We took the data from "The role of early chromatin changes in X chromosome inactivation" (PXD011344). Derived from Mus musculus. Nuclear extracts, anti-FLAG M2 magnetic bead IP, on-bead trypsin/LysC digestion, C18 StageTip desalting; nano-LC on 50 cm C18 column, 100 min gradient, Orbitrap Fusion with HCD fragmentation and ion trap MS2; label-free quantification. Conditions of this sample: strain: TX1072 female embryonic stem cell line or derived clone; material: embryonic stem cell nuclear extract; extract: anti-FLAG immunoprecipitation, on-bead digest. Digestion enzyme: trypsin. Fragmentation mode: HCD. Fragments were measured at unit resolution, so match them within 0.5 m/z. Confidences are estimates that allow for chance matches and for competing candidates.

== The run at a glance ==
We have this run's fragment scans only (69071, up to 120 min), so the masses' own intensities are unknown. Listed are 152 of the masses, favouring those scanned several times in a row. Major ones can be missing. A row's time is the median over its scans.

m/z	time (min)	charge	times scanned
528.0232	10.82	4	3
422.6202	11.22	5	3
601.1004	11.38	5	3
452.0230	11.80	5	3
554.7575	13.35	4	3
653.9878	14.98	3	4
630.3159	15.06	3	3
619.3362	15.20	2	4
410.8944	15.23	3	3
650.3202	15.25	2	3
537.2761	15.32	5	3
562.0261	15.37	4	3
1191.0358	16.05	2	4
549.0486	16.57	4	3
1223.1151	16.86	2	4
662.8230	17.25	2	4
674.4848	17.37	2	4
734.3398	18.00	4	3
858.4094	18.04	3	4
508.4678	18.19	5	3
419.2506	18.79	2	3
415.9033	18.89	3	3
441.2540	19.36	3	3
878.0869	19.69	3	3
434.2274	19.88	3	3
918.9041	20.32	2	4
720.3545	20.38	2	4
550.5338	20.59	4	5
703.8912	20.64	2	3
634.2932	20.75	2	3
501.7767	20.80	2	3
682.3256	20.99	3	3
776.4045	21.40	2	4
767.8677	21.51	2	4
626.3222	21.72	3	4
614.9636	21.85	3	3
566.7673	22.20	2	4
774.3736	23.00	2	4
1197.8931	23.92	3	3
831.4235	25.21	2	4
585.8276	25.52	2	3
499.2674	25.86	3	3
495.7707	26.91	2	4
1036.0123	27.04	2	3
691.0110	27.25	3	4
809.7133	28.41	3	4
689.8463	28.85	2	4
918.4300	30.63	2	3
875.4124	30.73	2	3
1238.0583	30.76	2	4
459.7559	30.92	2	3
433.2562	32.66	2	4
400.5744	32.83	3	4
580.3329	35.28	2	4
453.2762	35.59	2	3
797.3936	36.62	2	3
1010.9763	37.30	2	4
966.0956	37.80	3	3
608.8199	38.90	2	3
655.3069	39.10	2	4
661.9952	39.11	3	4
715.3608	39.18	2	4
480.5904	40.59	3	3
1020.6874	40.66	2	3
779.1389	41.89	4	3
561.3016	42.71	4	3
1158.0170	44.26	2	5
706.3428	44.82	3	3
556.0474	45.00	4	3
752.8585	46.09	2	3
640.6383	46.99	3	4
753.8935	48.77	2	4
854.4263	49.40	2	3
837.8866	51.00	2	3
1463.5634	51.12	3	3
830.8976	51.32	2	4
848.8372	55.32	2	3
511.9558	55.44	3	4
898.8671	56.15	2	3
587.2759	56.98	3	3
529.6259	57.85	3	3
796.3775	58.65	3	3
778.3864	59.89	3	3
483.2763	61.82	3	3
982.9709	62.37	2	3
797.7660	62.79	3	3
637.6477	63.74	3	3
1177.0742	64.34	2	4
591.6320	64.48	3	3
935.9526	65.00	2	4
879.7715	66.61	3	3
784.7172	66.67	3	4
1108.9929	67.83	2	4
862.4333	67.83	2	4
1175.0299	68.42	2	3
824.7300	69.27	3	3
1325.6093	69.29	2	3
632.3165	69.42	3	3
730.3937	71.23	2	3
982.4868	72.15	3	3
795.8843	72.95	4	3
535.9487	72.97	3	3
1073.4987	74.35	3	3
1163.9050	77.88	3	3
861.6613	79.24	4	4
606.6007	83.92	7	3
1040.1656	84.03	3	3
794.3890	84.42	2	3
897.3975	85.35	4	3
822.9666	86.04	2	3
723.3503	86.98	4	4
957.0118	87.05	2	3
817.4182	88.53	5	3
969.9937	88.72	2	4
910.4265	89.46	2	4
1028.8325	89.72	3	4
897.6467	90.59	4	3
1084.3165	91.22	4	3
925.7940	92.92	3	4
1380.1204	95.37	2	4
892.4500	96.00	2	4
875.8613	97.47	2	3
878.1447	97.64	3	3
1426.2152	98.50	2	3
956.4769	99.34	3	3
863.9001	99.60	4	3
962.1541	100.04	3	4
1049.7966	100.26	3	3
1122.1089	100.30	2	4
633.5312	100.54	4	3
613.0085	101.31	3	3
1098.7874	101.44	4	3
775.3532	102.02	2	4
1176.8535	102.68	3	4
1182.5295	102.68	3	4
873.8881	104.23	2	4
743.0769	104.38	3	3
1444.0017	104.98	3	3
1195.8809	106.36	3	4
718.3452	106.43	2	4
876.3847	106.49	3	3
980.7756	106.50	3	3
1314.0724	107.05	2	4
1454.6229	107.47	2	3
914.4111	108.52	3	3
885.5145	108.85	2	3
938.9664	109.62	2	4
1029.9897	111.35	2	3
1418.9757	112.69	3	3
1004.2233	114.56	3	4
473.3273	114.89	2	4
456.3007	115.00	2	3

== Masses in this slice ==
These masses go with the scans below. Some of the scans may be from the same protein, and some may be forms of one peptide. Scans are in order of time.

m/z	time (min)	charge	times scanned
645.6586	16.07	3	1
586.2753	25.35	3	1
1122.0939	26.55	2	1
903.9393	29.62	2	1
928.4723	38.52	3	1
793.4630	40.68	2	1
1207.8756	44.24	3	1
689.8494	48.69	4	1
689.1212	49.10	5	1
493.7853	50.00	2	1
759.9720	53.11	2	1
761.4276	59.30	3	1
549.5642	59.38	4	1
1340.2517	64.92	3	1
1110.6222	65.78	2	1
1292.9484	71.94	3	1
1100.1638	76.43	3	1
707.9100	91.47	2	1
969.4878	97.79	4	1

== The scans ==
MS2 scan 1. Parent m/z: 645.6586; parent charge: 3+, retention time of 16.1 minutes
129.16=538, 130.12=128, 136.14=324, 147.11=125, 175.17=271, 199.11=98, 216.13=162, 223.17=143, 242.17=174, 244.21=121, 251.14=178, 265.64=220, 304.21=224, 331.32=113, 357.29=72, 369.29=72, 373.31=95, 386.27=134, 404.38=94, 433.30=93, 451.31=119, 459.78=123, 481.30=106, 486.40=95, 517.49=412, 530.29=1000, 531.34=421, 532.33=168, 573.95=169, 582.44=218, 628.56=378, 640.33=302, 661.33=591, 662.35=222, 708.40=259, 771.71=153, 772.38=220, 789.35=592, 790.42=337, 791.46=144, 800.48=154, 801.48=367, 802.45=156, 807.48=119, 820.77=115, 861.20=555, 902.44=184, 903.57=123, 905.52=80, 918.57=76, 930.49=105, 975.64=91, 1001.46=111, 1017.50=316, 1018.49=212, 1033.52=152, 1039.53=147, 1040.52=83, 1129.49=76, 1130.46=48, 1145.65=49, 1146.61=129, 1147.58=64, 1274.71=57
Sequence: KLKEQYQDLQMPEER
Confidence: near certain, 99%
Interpreted peaks:
- 136.14: immonium Y
- 175.17: y1
- 242.17: b2
- 265.64: y4++
- 304.21: y2
- 331.32: y5++
- 433.30: y3
- 459.78: b7++
- 481.30: b4-H2O
- 517.49: b8++
- 530.29: y4
- 531.34: y4 isotope
- 573.95: b9++
- 661.33: y5
- 662.35: y5 isotope
- 772.38: y6-NH3 or b6-H2O
- 789.35: y6
- 807.48: b13-H2O++
- 902.44: y7
- 903.57: y7 isotope
- 918.57: b7
- 1017.50: y8
- 1018.49: y8 isotope
- 1033.52: b8
- 1145.65: y9
- 1146.61: b9
- 1147.58: b9 isotope
- 1274.71: b10

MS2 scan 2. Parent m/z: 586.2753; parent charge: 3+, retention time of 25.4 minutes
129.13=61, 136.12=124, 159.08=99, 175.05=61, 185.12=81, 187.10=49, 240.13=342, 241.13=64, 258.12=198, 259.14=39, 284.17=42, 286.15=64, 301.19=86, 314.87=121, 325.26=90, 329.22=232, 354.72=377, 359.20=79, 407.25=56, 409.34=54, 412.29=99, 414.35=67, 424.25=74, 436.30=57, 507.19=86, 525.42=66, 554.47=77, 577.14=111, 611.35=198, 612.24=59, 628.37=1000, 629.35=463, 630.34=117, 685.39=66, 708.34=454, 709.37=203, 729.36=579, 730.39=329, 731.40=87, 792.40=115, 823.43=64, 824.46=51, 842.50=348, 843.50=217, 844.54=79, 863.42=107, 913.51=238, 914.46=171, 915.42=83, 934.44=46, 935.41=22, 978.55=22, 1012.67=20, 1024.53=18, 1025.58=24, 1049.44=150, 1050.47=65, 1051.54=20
Sequence: ASRQEYGAADPGFTMR
Confidence: near certain, 98%
Interpreted peaks:
- 136.12: immonium Y
- 159.08: b2
- 175.05: y1
- 354.72: y6++
- 407.25: y3
- 412.29: y7++
- 525.42: b10++
- 611.35: y5
- 612.24: y5 isotope
- 708.34: y6
- 709.37: y6 isotope
- 792.40: b7
- 823.43: y7
- 863.42: b8
- 934.44: b9
- 935.41: b9 isotope
- 1049.44: b10
- 1050.47: b10 isotope

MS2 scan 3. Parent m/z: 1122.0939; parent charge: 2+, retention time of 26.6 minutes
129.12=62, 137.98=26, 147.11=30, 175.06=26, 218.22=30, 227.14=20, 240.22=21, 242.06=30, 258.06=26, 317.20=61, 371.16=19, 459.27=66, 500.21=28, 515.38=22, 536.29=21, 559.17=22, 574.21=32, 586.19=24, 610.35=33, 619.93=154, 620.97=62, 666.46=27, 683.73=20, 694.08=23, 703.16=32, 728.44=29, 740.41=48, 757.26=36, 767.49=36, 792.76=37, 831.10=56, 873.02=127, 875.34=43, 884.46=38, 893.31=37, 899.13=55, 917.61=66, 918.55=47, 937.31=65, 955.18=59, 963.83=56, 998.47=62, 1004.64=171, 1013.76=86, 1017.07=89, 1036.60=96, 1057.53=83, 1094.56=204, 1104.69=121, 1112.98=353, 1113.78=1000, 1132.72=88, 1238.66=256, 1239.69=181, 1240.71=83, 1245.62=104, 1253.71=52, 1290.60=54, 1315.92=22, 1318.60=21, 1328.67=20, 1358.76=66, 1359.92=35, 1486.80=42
Sequence: QLEEKEKLLATEQEDAAVAK
Confidence: near certain, 99%
Interpreted peaks:
- 129.12: y1-H2O
- 147.11: y1
- 218.22: y2
- 242.06: b2
- 317.20: y3
- 459.27: y5
- 500.21: b4
- 574.21: y6
- 610.35: b5-H2O
- 740.41: b6-NH3
- 757.26: b6
- 998.47: b8
- 1004.64: b18-H2O++
- 1013.76: b18++
- 1094.56: b9-NH3
- 1112.98: prec-H2O++
- 1132.72: y11
- 1245.62: y12
- 1358.76: y13
- 1359.92: y13 isotope
- 1486.80: y14

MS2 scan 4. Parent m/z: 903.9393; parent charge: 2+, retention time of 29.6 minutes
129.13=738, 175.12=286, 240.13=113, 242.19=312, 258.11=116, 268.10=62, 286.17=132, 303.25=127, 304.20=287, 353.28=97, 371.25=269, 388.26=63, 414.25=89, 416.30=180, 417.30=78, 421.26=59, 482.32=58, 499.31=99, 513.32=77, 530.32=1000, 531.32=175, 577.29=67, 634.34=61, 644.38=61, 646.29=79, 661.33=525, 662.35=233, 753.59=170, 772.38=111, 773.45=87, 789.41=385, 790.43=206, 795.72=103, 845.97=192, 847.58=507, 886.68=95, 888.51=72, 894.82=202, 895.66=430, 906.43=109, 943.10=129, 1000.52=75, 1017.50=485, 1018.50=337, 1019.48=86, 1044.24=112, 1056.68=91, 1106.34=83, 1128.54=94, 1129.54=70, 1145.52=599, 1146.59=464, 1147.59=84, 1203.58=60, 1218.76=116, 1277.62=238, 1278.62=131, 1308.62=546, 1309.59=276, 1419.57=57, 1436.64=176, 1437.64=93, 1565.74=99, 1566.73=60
Against scan 1, the neutral mass is about 128.09 Da lighter. Recurring here: scan 1's y1, y2, y4, y5, y6, y8 and y9. Shifted by that mass: that scan's b7 to 790.43 (b6 here).
Sequence: LKEQYQDLQMPEER
Confidence: near certain, 99%
Interpreted peaks:
- 175.12: y1
- 242.19: b2
- 286.17: y2-H2O
- 304.20: y2
- 353.28: b3-H2O
- 371.25: b3
- 482.32: b4-NH3
- 499.31: b4
- 513.32: y4-NH3
- 530.32: y4
- 531.32: y4 isotope
- 634.34: a5
- 661.33: y5
- 662.35: b5
- 772.38: b6-H2O or y6-NH3
- 789.41: y6
- 790.43: b6
- 847.58: y13++
- 888.51: b7-NH3
- 894.82: prec-H2O++
- 1017.50: y8
- 1128.54: b9-H2O or y9-NH3
- 1145.52: y9
- 1277.62: b10
- 1278.62: b10 isotope
- 1308.62: y10
- 1309.59: y10 isotope
- 1419.57: y11-NH3
- 1436.64: y11
- 1437.64: y11 isotope
- 1565.74: y12
- 1566.73: y12 isotope

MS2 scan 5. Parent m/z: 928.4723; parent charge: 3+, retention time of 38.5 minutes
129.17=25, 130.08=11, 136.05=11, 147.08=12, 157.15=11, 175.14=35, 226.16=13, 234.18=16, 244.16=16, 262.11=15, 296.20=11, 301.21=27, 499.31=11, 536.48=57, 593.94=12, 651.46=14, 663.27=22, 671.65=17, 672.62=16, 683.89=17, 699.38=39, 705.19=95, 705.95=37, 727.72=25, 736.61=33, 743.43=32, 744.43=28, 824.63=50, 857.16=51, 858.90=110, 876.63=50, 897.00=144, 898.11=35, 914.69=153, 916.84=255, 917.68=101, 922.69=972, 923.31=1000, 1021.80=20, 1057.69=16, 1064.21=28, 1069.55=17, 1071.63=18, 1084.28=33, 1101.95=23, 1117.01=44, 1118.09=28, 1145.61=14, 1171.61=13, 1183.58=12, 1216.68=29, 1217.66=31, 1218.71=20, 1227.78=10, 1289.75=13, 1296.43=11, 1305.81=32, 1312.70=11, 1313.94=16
Sequence: IAELEDRLENEERDRANLQLSNR
Confidence: very likely, 90%
Interpreted peaks:
- 175.14: y1
- 536.48: y9++
- 705.19: y17+++
- 736.61: y12++
- 743.43: y18+++
- 857.16: b14++
- 1084.28: b18++

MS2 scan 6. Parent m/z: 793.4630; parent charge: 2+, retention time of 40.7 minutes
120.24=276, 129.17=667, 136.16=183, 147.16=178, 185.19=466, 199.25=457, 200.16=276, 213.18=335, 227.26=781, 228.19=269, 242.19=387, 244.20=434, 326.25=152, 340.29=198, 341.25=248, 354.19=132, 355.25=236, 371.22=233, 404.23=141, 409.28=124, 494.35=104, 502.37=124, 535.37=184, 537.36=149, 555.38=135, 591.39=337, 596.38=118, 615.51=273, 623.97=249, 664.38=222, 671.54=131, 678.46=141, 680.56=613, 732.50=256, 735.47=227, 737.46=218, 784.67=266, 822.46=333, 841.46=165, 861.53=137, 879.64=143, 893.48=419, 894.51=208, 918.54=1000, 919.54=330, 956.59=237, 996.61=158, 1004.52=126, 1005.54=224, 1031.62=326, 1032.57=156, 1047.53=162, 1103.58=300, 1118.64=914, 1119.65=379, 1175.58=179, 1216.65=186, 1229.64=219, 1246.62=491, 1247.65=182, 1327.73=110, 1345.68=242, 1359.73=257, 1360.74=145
Sequence: LLLQSIGETNIEKK
Confidence: near certain, 99%
Interpreted peaks:
- 129.17: y1-H2O
- 147.16: y1
- 199.25: a2
- 227.26: b2
- 340.29: b3
- 404.23: y3
- 537.36: b5-H2O
- 555.38: b5
- 623.97: y11++
- 671.54: y12-H2O++
- 680.56: y12++
- 732.50: y6
- 784.67: prec-H2O++
- 861.53: y7
- 918.54: y8
- 919.54: y8 isotope
- 1031.62: y9
- 1032.57: y9 isotope
- 1118.64: y10
- 1119.65: y10 isotope
- 1229.64: y11-NH3
- 1246.62: y11
- 1247.65: y11 isotope
- 1359.73: y12
- 1360.74: y12 isotope

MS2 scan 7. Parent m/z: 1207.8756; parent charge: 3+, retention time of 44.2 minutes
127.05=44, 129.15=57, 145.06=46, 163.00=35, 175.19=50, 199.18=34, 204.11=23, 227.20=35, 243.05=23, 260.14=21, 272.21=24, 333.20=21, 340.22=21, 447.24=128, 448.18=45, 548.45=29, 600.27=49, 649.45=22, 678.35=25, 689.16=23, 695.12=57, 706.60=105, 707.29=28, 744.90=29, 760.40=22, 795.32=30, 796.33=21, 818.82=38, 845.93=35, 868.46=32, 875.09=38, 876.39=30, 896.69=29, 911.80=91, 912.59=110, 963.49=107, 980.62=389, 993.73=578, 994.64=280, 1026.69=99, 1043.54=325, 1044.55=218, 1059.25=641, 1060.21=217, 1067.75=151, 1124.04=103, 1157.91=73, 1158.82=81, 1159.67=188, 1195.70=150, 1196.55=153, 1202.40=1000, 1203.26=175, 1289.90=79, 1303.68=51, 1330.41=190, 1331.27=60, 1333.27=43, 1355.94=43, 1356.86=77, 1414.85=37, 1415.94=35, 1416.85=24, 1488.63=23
Sequence: RMPSQPLTDSMEDFYPNKN[+0.9840]HGPDSGIGSDNGEK
Confidence: toss-up, 40%
Other possibilities: RMPSQPLTDSMEDFYPN[+0.9840]KNHGPDSGIGSDNGEK (long shot, 30%); RMPSQPLTDSMEDFYPNKNHGPDSGIGSDNGEK selected as M+1 (long shot, 15%)
Interpreted peaks, taking the likeliest candidate:
- 333.20: y3
- 447.24: y4
- 448.18: y4 isotope
- 600.27: b5
- 649.45: y6
- 706.60: y7
- 876.39: y9
- 911.80: b8
- 912.59: y18++
- 963.49: y10
- 993.73: y19++
- 1026.69: b9
- 1059.25: b29+++ or y20-NH3++
- 1067.75: y20++
- 1195.70: b20++
- 1330.41: b23++
- 1488.63: b13

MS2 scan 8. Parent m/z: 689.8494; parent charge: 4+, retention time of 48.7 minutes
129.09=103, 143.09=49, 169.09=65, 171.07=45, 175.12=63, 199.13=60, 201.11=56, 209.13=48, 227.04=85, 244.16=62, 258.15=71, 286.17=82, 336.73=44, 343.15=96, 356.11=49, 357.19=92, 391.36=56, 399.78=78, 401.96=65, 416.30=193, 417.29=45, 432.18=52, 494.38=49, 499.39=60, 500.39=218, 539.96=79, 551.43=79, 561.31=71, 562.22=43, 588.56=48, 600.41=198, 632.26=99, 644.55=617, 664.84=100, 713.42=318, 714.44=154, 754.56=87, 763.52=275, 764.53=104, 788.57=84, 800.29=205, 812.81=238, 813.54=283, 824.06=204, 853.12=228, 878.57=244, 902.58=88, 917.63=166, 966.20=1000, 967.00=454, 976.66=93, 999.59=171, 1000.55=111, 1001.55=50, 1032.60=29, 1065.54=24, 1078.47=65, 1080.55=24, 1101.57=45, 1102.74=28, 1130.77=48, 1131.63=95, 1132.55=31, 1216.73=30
Sequence: VDKEQLLPEEEDDDLKEVTDLRK
Confidence: near certain, 99%
Interpreted peaks:
- 129.09: y1-H2O
- 286.17: y2-NH3
- 343.15: b3
- 357.19: b6++
- 416.30: y3
- 417.29: y3 isotope
- 551.43: y9++
- 600.41: b5
- 632.26: y5
- 644.55: y16+++
- 713.42: b6 or b12++
- 788.57: y13++
- 853.12: y14++
- 917.63: y15++
- 966.20: y16++
- 1101.57: y9
- 1102.74: y9 isotope
- 1216.73: y10

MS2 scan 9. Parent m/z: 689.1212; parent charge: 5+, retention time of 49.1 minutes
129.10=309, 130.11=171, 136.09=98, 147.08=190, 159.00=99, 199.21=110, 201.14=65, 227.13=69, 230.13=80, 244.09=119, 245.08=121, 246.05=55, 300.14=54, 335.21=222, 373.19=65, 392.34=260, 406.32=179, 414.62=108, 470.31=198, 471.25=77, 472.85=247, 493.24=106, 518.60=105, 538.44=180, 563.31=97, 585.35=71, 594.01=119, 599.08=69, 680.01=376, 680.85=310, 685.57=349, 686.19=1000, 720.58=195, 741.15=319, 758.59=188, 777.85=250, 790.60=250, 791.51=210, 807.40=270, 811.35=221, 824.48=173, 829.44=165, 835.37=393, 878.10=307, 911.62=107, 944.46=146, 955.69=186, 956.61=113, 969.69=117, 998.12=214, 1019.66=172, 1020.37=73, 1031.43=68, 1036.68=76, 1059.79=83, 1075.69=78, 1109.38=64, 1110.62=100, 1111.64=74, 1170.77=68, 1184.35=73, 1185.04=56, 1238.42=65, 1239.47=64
Sequence: MEREQHQTEIRDLQDQLSEMHDELDSTK
Confidence: near certain, 99%
Interpreted peaks:
- 129.10: y1-H2O
- 147.08: y1
- 230.13: y2-H2O
- 335.21: y3
- 406.32: b6++
- 470.31: b7++
- 472.85: y8++
- 538.44: y9++
- 563.31: y5
- 585.35: b9++
- 599.08: b14+++
- 680.01: b16+++
- 685.57: prec-H2O^5
- 758.59: y19+++
- 777.85: b12++
- 807.40: y7
- 811.35: b6
- 824.48: y14++
- 835.37: y21+++
- 878.10: y22+++
- 944.46: y8
- 955.69: b15++
- 1019.66: b16++
- 1036.68: b25+++
- 1110.62: b18-H2O++
- 1184.35: b19++

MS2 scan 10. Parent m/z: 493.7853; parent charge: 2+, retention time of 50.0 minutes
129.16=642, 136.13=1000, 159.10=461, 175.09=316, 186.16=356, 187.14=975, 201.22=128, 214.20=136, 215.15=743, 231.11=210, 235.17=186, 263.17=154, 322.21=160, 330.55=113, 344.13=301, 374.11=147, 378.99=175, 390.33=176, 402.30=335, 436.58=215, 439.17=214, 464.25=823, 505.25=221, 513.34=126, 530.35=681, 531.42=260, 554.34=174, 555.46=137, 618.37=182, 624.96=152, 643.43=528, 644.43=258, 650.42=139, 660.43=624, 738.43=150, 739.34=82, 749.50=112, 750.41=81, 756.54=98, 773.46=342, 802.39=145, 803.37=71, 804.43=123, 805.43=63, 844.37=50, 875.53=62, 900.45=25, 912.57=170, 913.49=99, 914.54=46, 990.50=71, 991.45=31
Sequence: DDLIKVQR
Confidence: near certain, 99%
Interpreted peaks:
- 175.09: y1
- 231.11: b2
- 322.21: y5++
- 344.13: b3
- 378.99: y6++
- 402.30: y3
- 436.58: y7++
- 439.17: b4-H2O
- 513.34: y4-NH3
- 530.35: y4
- 531.42: y4 isotope
- 643.43: y5
- 644.43: y5 isotope
- 756.54: y6

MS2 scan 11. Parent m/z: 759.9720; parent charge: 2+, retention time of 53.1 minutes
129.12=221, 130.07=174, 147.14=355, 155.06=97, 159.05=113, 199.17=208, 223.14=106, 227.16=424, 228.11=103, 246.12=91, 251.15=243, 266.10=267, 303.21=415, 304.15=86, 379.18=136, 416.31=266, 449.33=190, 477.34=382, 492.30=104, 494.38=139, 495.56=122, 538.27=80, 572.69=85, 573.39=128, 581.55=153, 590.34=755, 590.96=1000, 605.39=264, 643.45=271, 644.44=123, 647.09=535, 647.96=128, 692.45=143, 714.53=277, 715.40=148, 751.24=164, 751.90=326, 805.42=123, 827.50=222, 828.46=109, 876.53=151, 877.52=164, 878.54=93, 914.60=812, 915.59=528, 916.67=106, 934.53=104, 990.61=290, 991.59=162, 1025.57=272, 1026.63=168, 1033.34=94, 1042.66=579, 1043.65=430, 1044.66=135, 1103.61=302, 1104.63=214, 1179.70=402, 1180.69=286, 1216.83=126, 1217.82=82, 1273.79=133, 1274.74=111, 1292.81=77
Sequence: LLIHQSLAGGIIGVK
Confidence: near certain, 99%
Interpreted peaks:
- 129.12: y1-H2O
- 147.14: y1
- 199.17: a2
- 227.16: b2
- 246.12: y2
- 303.21: y3
- 416.31: y4
- 449.33: a4
- 477.34: b4
- 590.34: y12++
- 605.39: b5
- 643.45: y7
- 644.44: y7 isotope
- 647.09: y13++
- 692.45: b6
- 714.53: y8
- 715.40: y8 isotope
- 751.24: prec-H2O++
- 751.90: prec-NH3++
- 805.42: b7
- 827.50: y9
- 828.46: y9 isotope
- 876.53: b8
- 914.60: y10
- 915.59: y10 isotope
- 990.61: b10
- 991.59: b10 isotope
- 1042.66: y11
- 1043.65: y11 isotope
- 1103.61: b11
- 1104.63: b11 isotope
- 1179.70: y12
- 1180.69: y12 isotope
- 1216.83: b12
- 1217.82: b12 isotope
- 1273.79: b13
- 1292.81: y13

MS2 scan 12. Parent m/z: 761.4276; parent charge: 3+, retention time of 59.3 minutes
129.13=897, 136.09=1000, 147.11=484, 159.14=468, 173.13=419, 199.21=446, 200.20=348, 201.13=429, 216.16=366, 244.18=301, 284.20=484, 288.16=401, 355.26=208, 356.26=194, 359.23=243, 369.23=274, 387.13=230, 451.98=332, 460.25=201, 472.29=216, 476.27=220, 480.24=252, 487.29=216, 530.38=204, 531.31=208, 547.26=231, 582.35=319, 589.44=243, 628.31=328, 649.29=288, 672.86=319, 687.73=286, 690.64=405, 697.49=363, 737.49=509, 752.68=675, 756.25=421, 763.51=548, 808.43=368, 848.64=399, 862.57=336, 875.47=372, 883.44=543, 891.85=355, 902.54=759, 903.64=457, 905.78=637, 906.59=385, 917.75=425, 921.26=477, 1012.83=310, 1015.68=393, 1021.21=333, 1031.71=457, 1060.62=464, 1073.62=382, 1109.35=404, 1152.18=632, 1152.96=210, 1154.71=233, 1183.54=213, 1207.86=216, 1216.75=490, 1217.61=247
Sequence: GSELLKKPPTSLEPSMDIVLK
Confidence: near certain, 99%
Interpreted peaks:
- 129.13: y1-H2O
- 147.11: y1
- 359.23: y3
- 369.23: b4-H2O
- 387.13: b4
- 451.98: y8++
- 472.29: y4
- 476.27: b9++
- 628.31: b6
- 848.64: b16++
- 891.85: y16++
- 902.54: y8
- 903.64: y8 isotope
- 905.78: b17++
- 1031.71: y9

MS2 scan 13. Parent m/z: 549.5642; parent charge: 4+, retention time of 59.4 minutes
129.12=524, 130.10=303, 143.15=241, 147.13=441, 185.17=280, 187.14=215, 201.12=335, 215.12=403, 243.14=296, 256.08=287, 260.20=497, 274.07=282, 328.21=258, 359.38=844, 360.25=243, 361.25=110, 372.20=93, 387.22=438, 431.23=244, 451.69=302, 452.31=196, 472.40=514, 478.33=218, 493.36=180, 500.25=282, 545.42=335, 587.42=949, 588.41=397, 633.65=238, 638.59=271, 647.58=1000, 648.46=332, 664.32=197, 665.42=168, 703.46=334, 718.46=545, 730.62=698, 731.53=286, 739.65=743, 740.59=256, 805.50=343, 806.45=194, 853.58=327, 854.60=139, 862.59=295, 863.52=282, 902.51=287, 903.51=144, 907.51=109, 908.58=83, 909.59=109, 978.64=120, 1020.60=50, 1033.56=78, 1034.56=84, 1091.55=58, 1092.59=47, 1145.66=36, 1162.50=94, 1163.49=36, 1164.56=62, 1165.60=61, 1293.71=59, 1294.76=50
Sequence: GSELLKKPPTLEPSMDIVLK
Confidence: near certain, 99%
Interpreted peaks:
- 129.12: y1-H2O
- 147.13: y1
- 243.14: y2-NH3
- 256.08: b3-H2O
- 260.20: y2
- 274.07: b3
- 359.38: y3
- 360.25: y3 isotope
- 387.22: b4
- 451.69: y8++
- 472.40: y4
- 493.36: b14+++
- 500.25: b5
- 545.42: prec-H2O++++
- 587.42: y5
- 588.41: y5 isotope
- 638.59: b12-H2O++
- 647.58: b12++
- 718.46: y6
- 730.62: b14-H2O++
- 739.65: b14++
- 805.50: y7
- 806.45: y7 isotope
- 853.58: b8
- 854.60: b8 isotope
- 862.59: b16++
- 902.51: y8
- 903.51: y8 isotope
- 1033.56: b10-H2O
- 1164.56: b11
- 1293.71: b12
- 1294.76: b12 isotope

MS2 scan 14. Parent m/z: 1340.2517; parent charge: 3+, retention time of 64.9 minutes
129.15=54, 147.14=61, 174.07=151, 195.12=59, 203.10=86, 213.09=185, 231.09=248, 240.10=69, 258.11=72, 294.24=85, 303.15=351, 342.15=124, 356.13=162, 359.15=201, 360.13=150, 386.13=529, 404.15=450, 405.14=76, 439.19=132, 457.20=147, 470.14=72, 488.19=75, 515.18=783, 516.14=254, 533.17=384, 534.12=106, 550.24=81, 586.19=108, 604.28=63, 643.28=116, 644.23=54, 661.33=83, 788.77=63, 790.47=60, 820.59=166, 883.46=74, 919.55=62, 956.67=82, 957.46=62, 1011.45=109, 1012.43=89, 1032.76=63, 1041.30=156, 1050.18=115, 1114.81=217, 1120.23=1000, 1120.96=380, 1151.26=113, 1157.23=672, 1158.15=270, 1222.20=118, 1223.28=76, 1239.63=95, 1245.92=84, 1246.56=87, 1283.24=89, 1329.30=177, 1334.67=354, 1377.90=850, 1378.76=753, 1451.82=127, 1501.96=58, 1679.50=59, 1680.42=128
Sequence: [+43.0058]-METEQPEETFPNTETNGEFGKRPAEDMEEEQAFK
Confidence: long shot, 35%
Interpreted peaks:
- 129.15: y1-H2O
- 203.10: b3++
- 294.24: y2
- 604.28: y5-H2O
- 790.47: y13++
- 956.67: y16++
- 1011.45: y8
- 1012.43: y8 isotope
- 1120.23: y29+++
- 1157.23: y20++
- 1239.63: y32+++
- 1329.30: y23++
- 1334.67: prec-H2O+++
- 1377.90: y24++
- 1501.96: y26++
- 1679.50: y29++

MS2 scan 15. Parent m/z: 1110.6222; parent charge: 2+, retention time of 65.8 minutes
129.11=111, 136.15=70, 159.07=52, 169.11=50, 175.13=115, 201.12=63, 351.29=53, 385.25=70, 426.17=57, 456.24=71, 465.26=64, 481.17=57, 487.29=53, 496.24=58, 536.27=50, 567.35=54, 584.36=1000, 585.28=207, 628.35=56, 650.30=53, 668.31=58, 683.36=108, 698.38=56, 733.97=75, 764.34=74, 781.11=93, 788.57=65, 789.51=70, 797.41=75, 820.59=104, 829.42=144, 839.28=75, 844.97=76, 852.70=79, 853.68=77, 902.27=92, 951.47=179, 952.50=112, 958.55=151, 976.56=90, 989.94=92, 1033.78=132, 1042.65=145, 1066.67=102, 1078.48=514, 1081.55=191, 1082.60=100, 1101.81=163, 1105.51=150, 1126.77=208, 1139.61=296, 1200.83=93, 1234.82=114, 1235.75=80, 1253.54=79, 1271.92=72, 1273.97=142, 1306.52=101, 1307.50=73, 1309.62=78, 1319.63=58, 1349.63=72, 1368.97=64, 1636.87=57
Sequence: SAILEATPKEVPMVAVPPVGSK
Confidence: near certain, 99%
Interpreted peaks:
- 129.11: y1-H2O
- 159.07: b2
- 385.25: b4
- 487.29: y5
- 496.24: b5-H2O
- 584.36: y6
- 585.28: b6
- 668.31: b7-H2O
- 683.36: y7
- 733.97: b14++
- 844.97: y17-H2O++
- 1081.55: y11
- 1082.60: y11 isotope
- 1101.81: prec-H2O++
- 1139.61: b11
- 1309.62: y13
- 1349.63: b13-H2O
- 1636.87: b16

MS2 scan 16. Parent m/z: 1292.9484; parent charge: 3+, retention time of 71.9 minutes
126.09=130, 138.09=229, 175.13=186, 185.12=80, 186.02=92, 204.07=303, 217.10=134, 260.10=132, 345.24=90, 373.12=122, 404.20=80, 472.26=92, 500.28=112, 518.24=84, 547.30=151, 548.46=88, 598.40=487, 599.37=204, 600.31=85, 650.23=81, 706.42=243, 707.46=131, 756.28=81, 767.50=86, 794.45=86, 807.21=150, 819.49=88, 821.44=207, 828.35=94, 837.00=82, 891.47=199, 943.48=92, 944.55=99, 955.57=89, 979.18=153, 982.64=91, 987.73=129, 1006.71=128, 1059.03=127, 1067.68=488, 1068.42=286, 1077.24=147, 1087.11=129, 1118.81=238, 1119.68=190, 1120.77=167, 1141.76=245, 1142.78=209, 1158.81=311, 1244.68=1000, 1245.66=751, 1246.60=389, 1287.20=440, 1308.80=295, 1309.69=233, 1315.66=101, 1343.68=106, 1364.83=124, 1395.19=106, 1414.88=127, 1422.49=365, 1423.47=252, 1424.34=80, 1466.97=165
Sequence: MLTTAGQAAVGSGDAHGDRSVFADAQLGNADIEMTLER selected as M+1
Confidence: long shot, 35%
Interpreted peaks:
- 175.13: y1
- 217.10: a2
- 500.28: b5-H2O or y4-H2O
- 518.24: y4 or b5
- 547.30: a6
- 756.28: b8-H2O
- 828.35: b9-NH3
- 891.47: y7
- 944.55: b10
- 1006.71: y8
- 1118.81: y20++
- 1158.81: b24++
- 1308.80: y24++
- 1466.97: y28++

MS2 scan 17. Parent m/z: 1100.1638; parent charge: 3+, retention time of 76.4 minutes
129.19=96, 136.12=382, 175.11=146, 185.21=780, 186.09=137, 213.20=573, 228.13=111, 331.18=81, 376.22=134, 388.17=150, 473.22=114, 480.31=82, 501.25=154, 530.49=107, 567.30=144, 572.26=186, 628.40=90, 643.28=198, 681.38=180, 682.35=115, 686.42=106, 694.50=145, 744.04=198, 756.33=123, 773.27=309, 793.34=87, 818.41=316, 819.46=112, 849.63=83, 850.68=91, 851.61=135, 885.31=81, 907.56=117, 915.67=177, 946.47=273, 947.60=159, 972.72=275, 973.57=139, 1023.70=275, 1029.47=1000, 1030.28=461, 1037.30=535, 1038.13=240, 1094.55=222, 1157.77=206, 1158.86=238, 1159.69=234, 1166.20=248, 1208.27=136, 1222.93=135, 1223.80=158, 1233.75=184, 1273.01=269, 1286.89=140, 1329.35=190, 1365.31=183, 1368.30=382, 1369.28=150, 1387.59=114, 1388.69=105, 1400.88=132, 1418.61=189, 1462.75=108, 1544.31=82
Sequence: unassigned

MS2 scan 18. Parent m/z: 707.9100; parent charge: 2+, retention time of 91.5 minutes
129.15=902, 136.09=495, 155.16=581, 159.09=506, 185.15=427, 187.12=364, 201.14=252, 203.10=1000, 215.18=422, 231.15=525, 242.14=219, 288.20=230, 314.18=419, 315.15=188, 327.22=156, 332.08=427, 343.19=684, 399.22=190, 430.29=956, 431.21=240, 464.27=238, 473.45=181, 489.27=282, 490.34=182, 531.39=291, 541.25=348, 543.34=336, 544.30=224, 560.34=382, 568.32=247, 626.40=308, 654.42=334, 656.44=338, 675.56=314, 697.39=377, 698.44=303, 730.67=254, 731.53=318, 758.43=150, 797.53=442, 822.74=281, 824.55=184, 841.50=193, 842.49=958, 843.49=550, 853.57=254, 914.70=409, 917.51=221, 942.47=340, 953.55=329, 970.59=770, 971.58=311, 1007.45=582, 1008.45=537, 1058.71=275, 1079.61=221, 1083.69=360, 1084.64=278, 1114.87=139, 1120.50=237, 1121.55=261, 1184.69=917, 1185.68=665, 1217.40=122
Sequence: VMTLQWLISPVK
Confidence: near certain, 99%
Interpreted peaks:
- 129.15: y1-H2O
- 159.09: immonium W
- 203.10: a2
- 231.15: b2
- 314.18: b3-H2O
- 332.08: b3
- 343.19: y3
- 430.29: y4
- 431.21: y4 isotope
- 543.34: y5
- 656.44: y6
- 824.55: y7-H2O
- 842.49: y7
- 843.49: y7 isotope
- 970.59: y8
- 971.58: y8 isotope
- 1083.69: y9
- 1084.64: y9 isotope
- 1184.69: y10
- 1185.68: y10 isotope

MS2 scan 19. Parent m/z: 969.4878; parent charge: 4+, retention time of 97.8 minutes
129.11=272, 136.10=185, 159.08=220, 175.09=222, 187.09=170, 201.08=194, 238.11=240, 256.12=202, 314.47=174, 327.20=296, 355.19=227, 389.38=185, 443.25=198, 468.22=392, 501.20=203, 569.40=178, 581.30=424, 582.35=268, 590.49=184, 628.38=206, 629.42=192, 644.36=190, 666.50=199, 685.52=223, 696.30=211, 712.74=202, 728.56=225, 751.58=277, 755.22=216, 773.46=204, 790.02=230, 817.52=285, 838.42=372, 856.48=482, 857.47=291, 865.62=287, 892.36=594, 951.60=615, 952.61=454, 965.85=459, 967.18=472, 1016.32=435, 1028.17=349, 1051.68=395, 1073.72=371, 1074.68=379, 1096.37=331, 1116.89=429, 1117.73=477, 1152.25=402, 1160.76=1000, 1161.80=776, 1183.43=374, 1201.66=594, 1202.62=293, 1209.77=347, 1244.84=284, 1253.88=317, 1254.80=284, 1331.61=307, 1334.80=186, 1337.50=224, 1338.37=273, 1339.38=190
Sequence: LDLEEKEGSLSPASVSSDTLSDLGISGLQDGLAFHMR
Confidence: very likely, 90%
Interpreted peaks:
- 175.09: y1
- 201.08: a2
- 443.25: y3
- 501.20: b9++
- 590.49: y4
- 644.36: y5-NH3 or y18+++
- 666.50: y12++
- 685.52: b13++
- 728.56: b6
- 751.58: y14++
- 865.62: b17++ or y16++
- 892.36: y26+++
- 965.85: y18++
- 1016.32: y19++
- 1073.72: y20++ or b21++
- 1074.68: y9
- 1116.89: y21++
- 1160.76: y22++
- 1201.66: b11
- 1202.62: b11 isotope
- 1244.84: y11 or y24-H2O++
- 1253.88: y24++
- 1331.61: y12

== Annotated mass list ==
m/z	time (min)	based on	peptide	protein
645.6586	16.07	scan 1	KLKEQYQDLQMPEER	Pkp2
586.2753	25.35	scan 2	ASRQEYGAADPGFTMR	Lrch2
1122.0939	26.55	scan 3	QLEEKEKLLATEQEDAAVAK	Rrbp1 (or a close relative)
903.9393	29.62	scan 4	LKEQYQDLQMPEER	Pkp2
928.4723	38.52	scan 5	IAELEDRLENEERDRANLQLSNR	Cgnl1
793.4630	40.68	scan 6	LLLQSIGETNIEKK	Zcchc10
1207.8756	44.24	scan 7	RMPSQPLTDSMEDFYPNKN[+0.9840]HGPDSGIGSDNGEK (uncertain)	Lrch2
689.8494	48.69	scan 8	VDKEQLLPEEEDDDLKEVTDLRK	Lrch2
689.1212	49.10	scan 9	MEREQHQTEIRDLQDQLSEMHDELDSTK	Cgnl1
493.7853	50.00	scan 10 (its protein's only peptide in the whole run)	DDLIKVQR	D17H6S56E-5 (rests on one peptide)
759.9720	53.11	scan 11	LLIHQSLAGGIIGVK	Hnrnpk
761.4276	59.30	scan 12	GSELLKKPPTSLEPSMDIVLK	a variant or close relative of Rrbp1
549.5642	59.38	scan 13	GSELLKKPPTLEPSMDIVLK	Rrbp1
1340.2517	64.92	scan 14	[+43.0058]-METEQPEETFPNTETNGEFGKRPAEDMEEEQAFK (only a guess)	Hnrnpk, if the peptide is right
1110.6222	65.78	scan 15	SAILEATPKEVPMVAVPPVGSK	Rrbp1
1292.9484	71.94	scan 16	MLTTAGQAAVGSGDAHGDRSVFADAQLGNADIEMTLER selected as M+1 (only a guess)	Pkp2, if the peptide is right
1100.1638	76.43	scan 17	unknown	-
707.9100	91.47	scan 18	VMTLQWLISPVK	Hjurp
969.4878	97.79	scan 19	LDLEEKEGSLSPASVSSDTLSDLGISGLQDGLAFHMR	Acaca

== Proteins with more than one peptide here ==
- Scans 1 and 4: 2 peptides of Plakophilin-2 (Pkp2, Q9CQ73). These scans cover residues 568-582 of its 795 residues. Scan 16 may belong here too.
- Scans 2, 7 and 8: 3 peptides of Leucine-rich repeat and calponin homology domain-containing protein 2 (Lrch2, Q3UMG5). These scans cover residues 332-364, 461-483 and 629-644 of its 773 residues.
- Scans 3, 12, 13 and 15: 4 peptides of Ribosome-binding protein 1 (Rrbp1, Q99PL5) or of its close relatives.
- Scans 5 and 9: 2 peptides of Cingulin-like protein 1 (Cgnl1, Q6AW69). These scans cover residues 687-714 and 1151-1173 of its 1297 residues.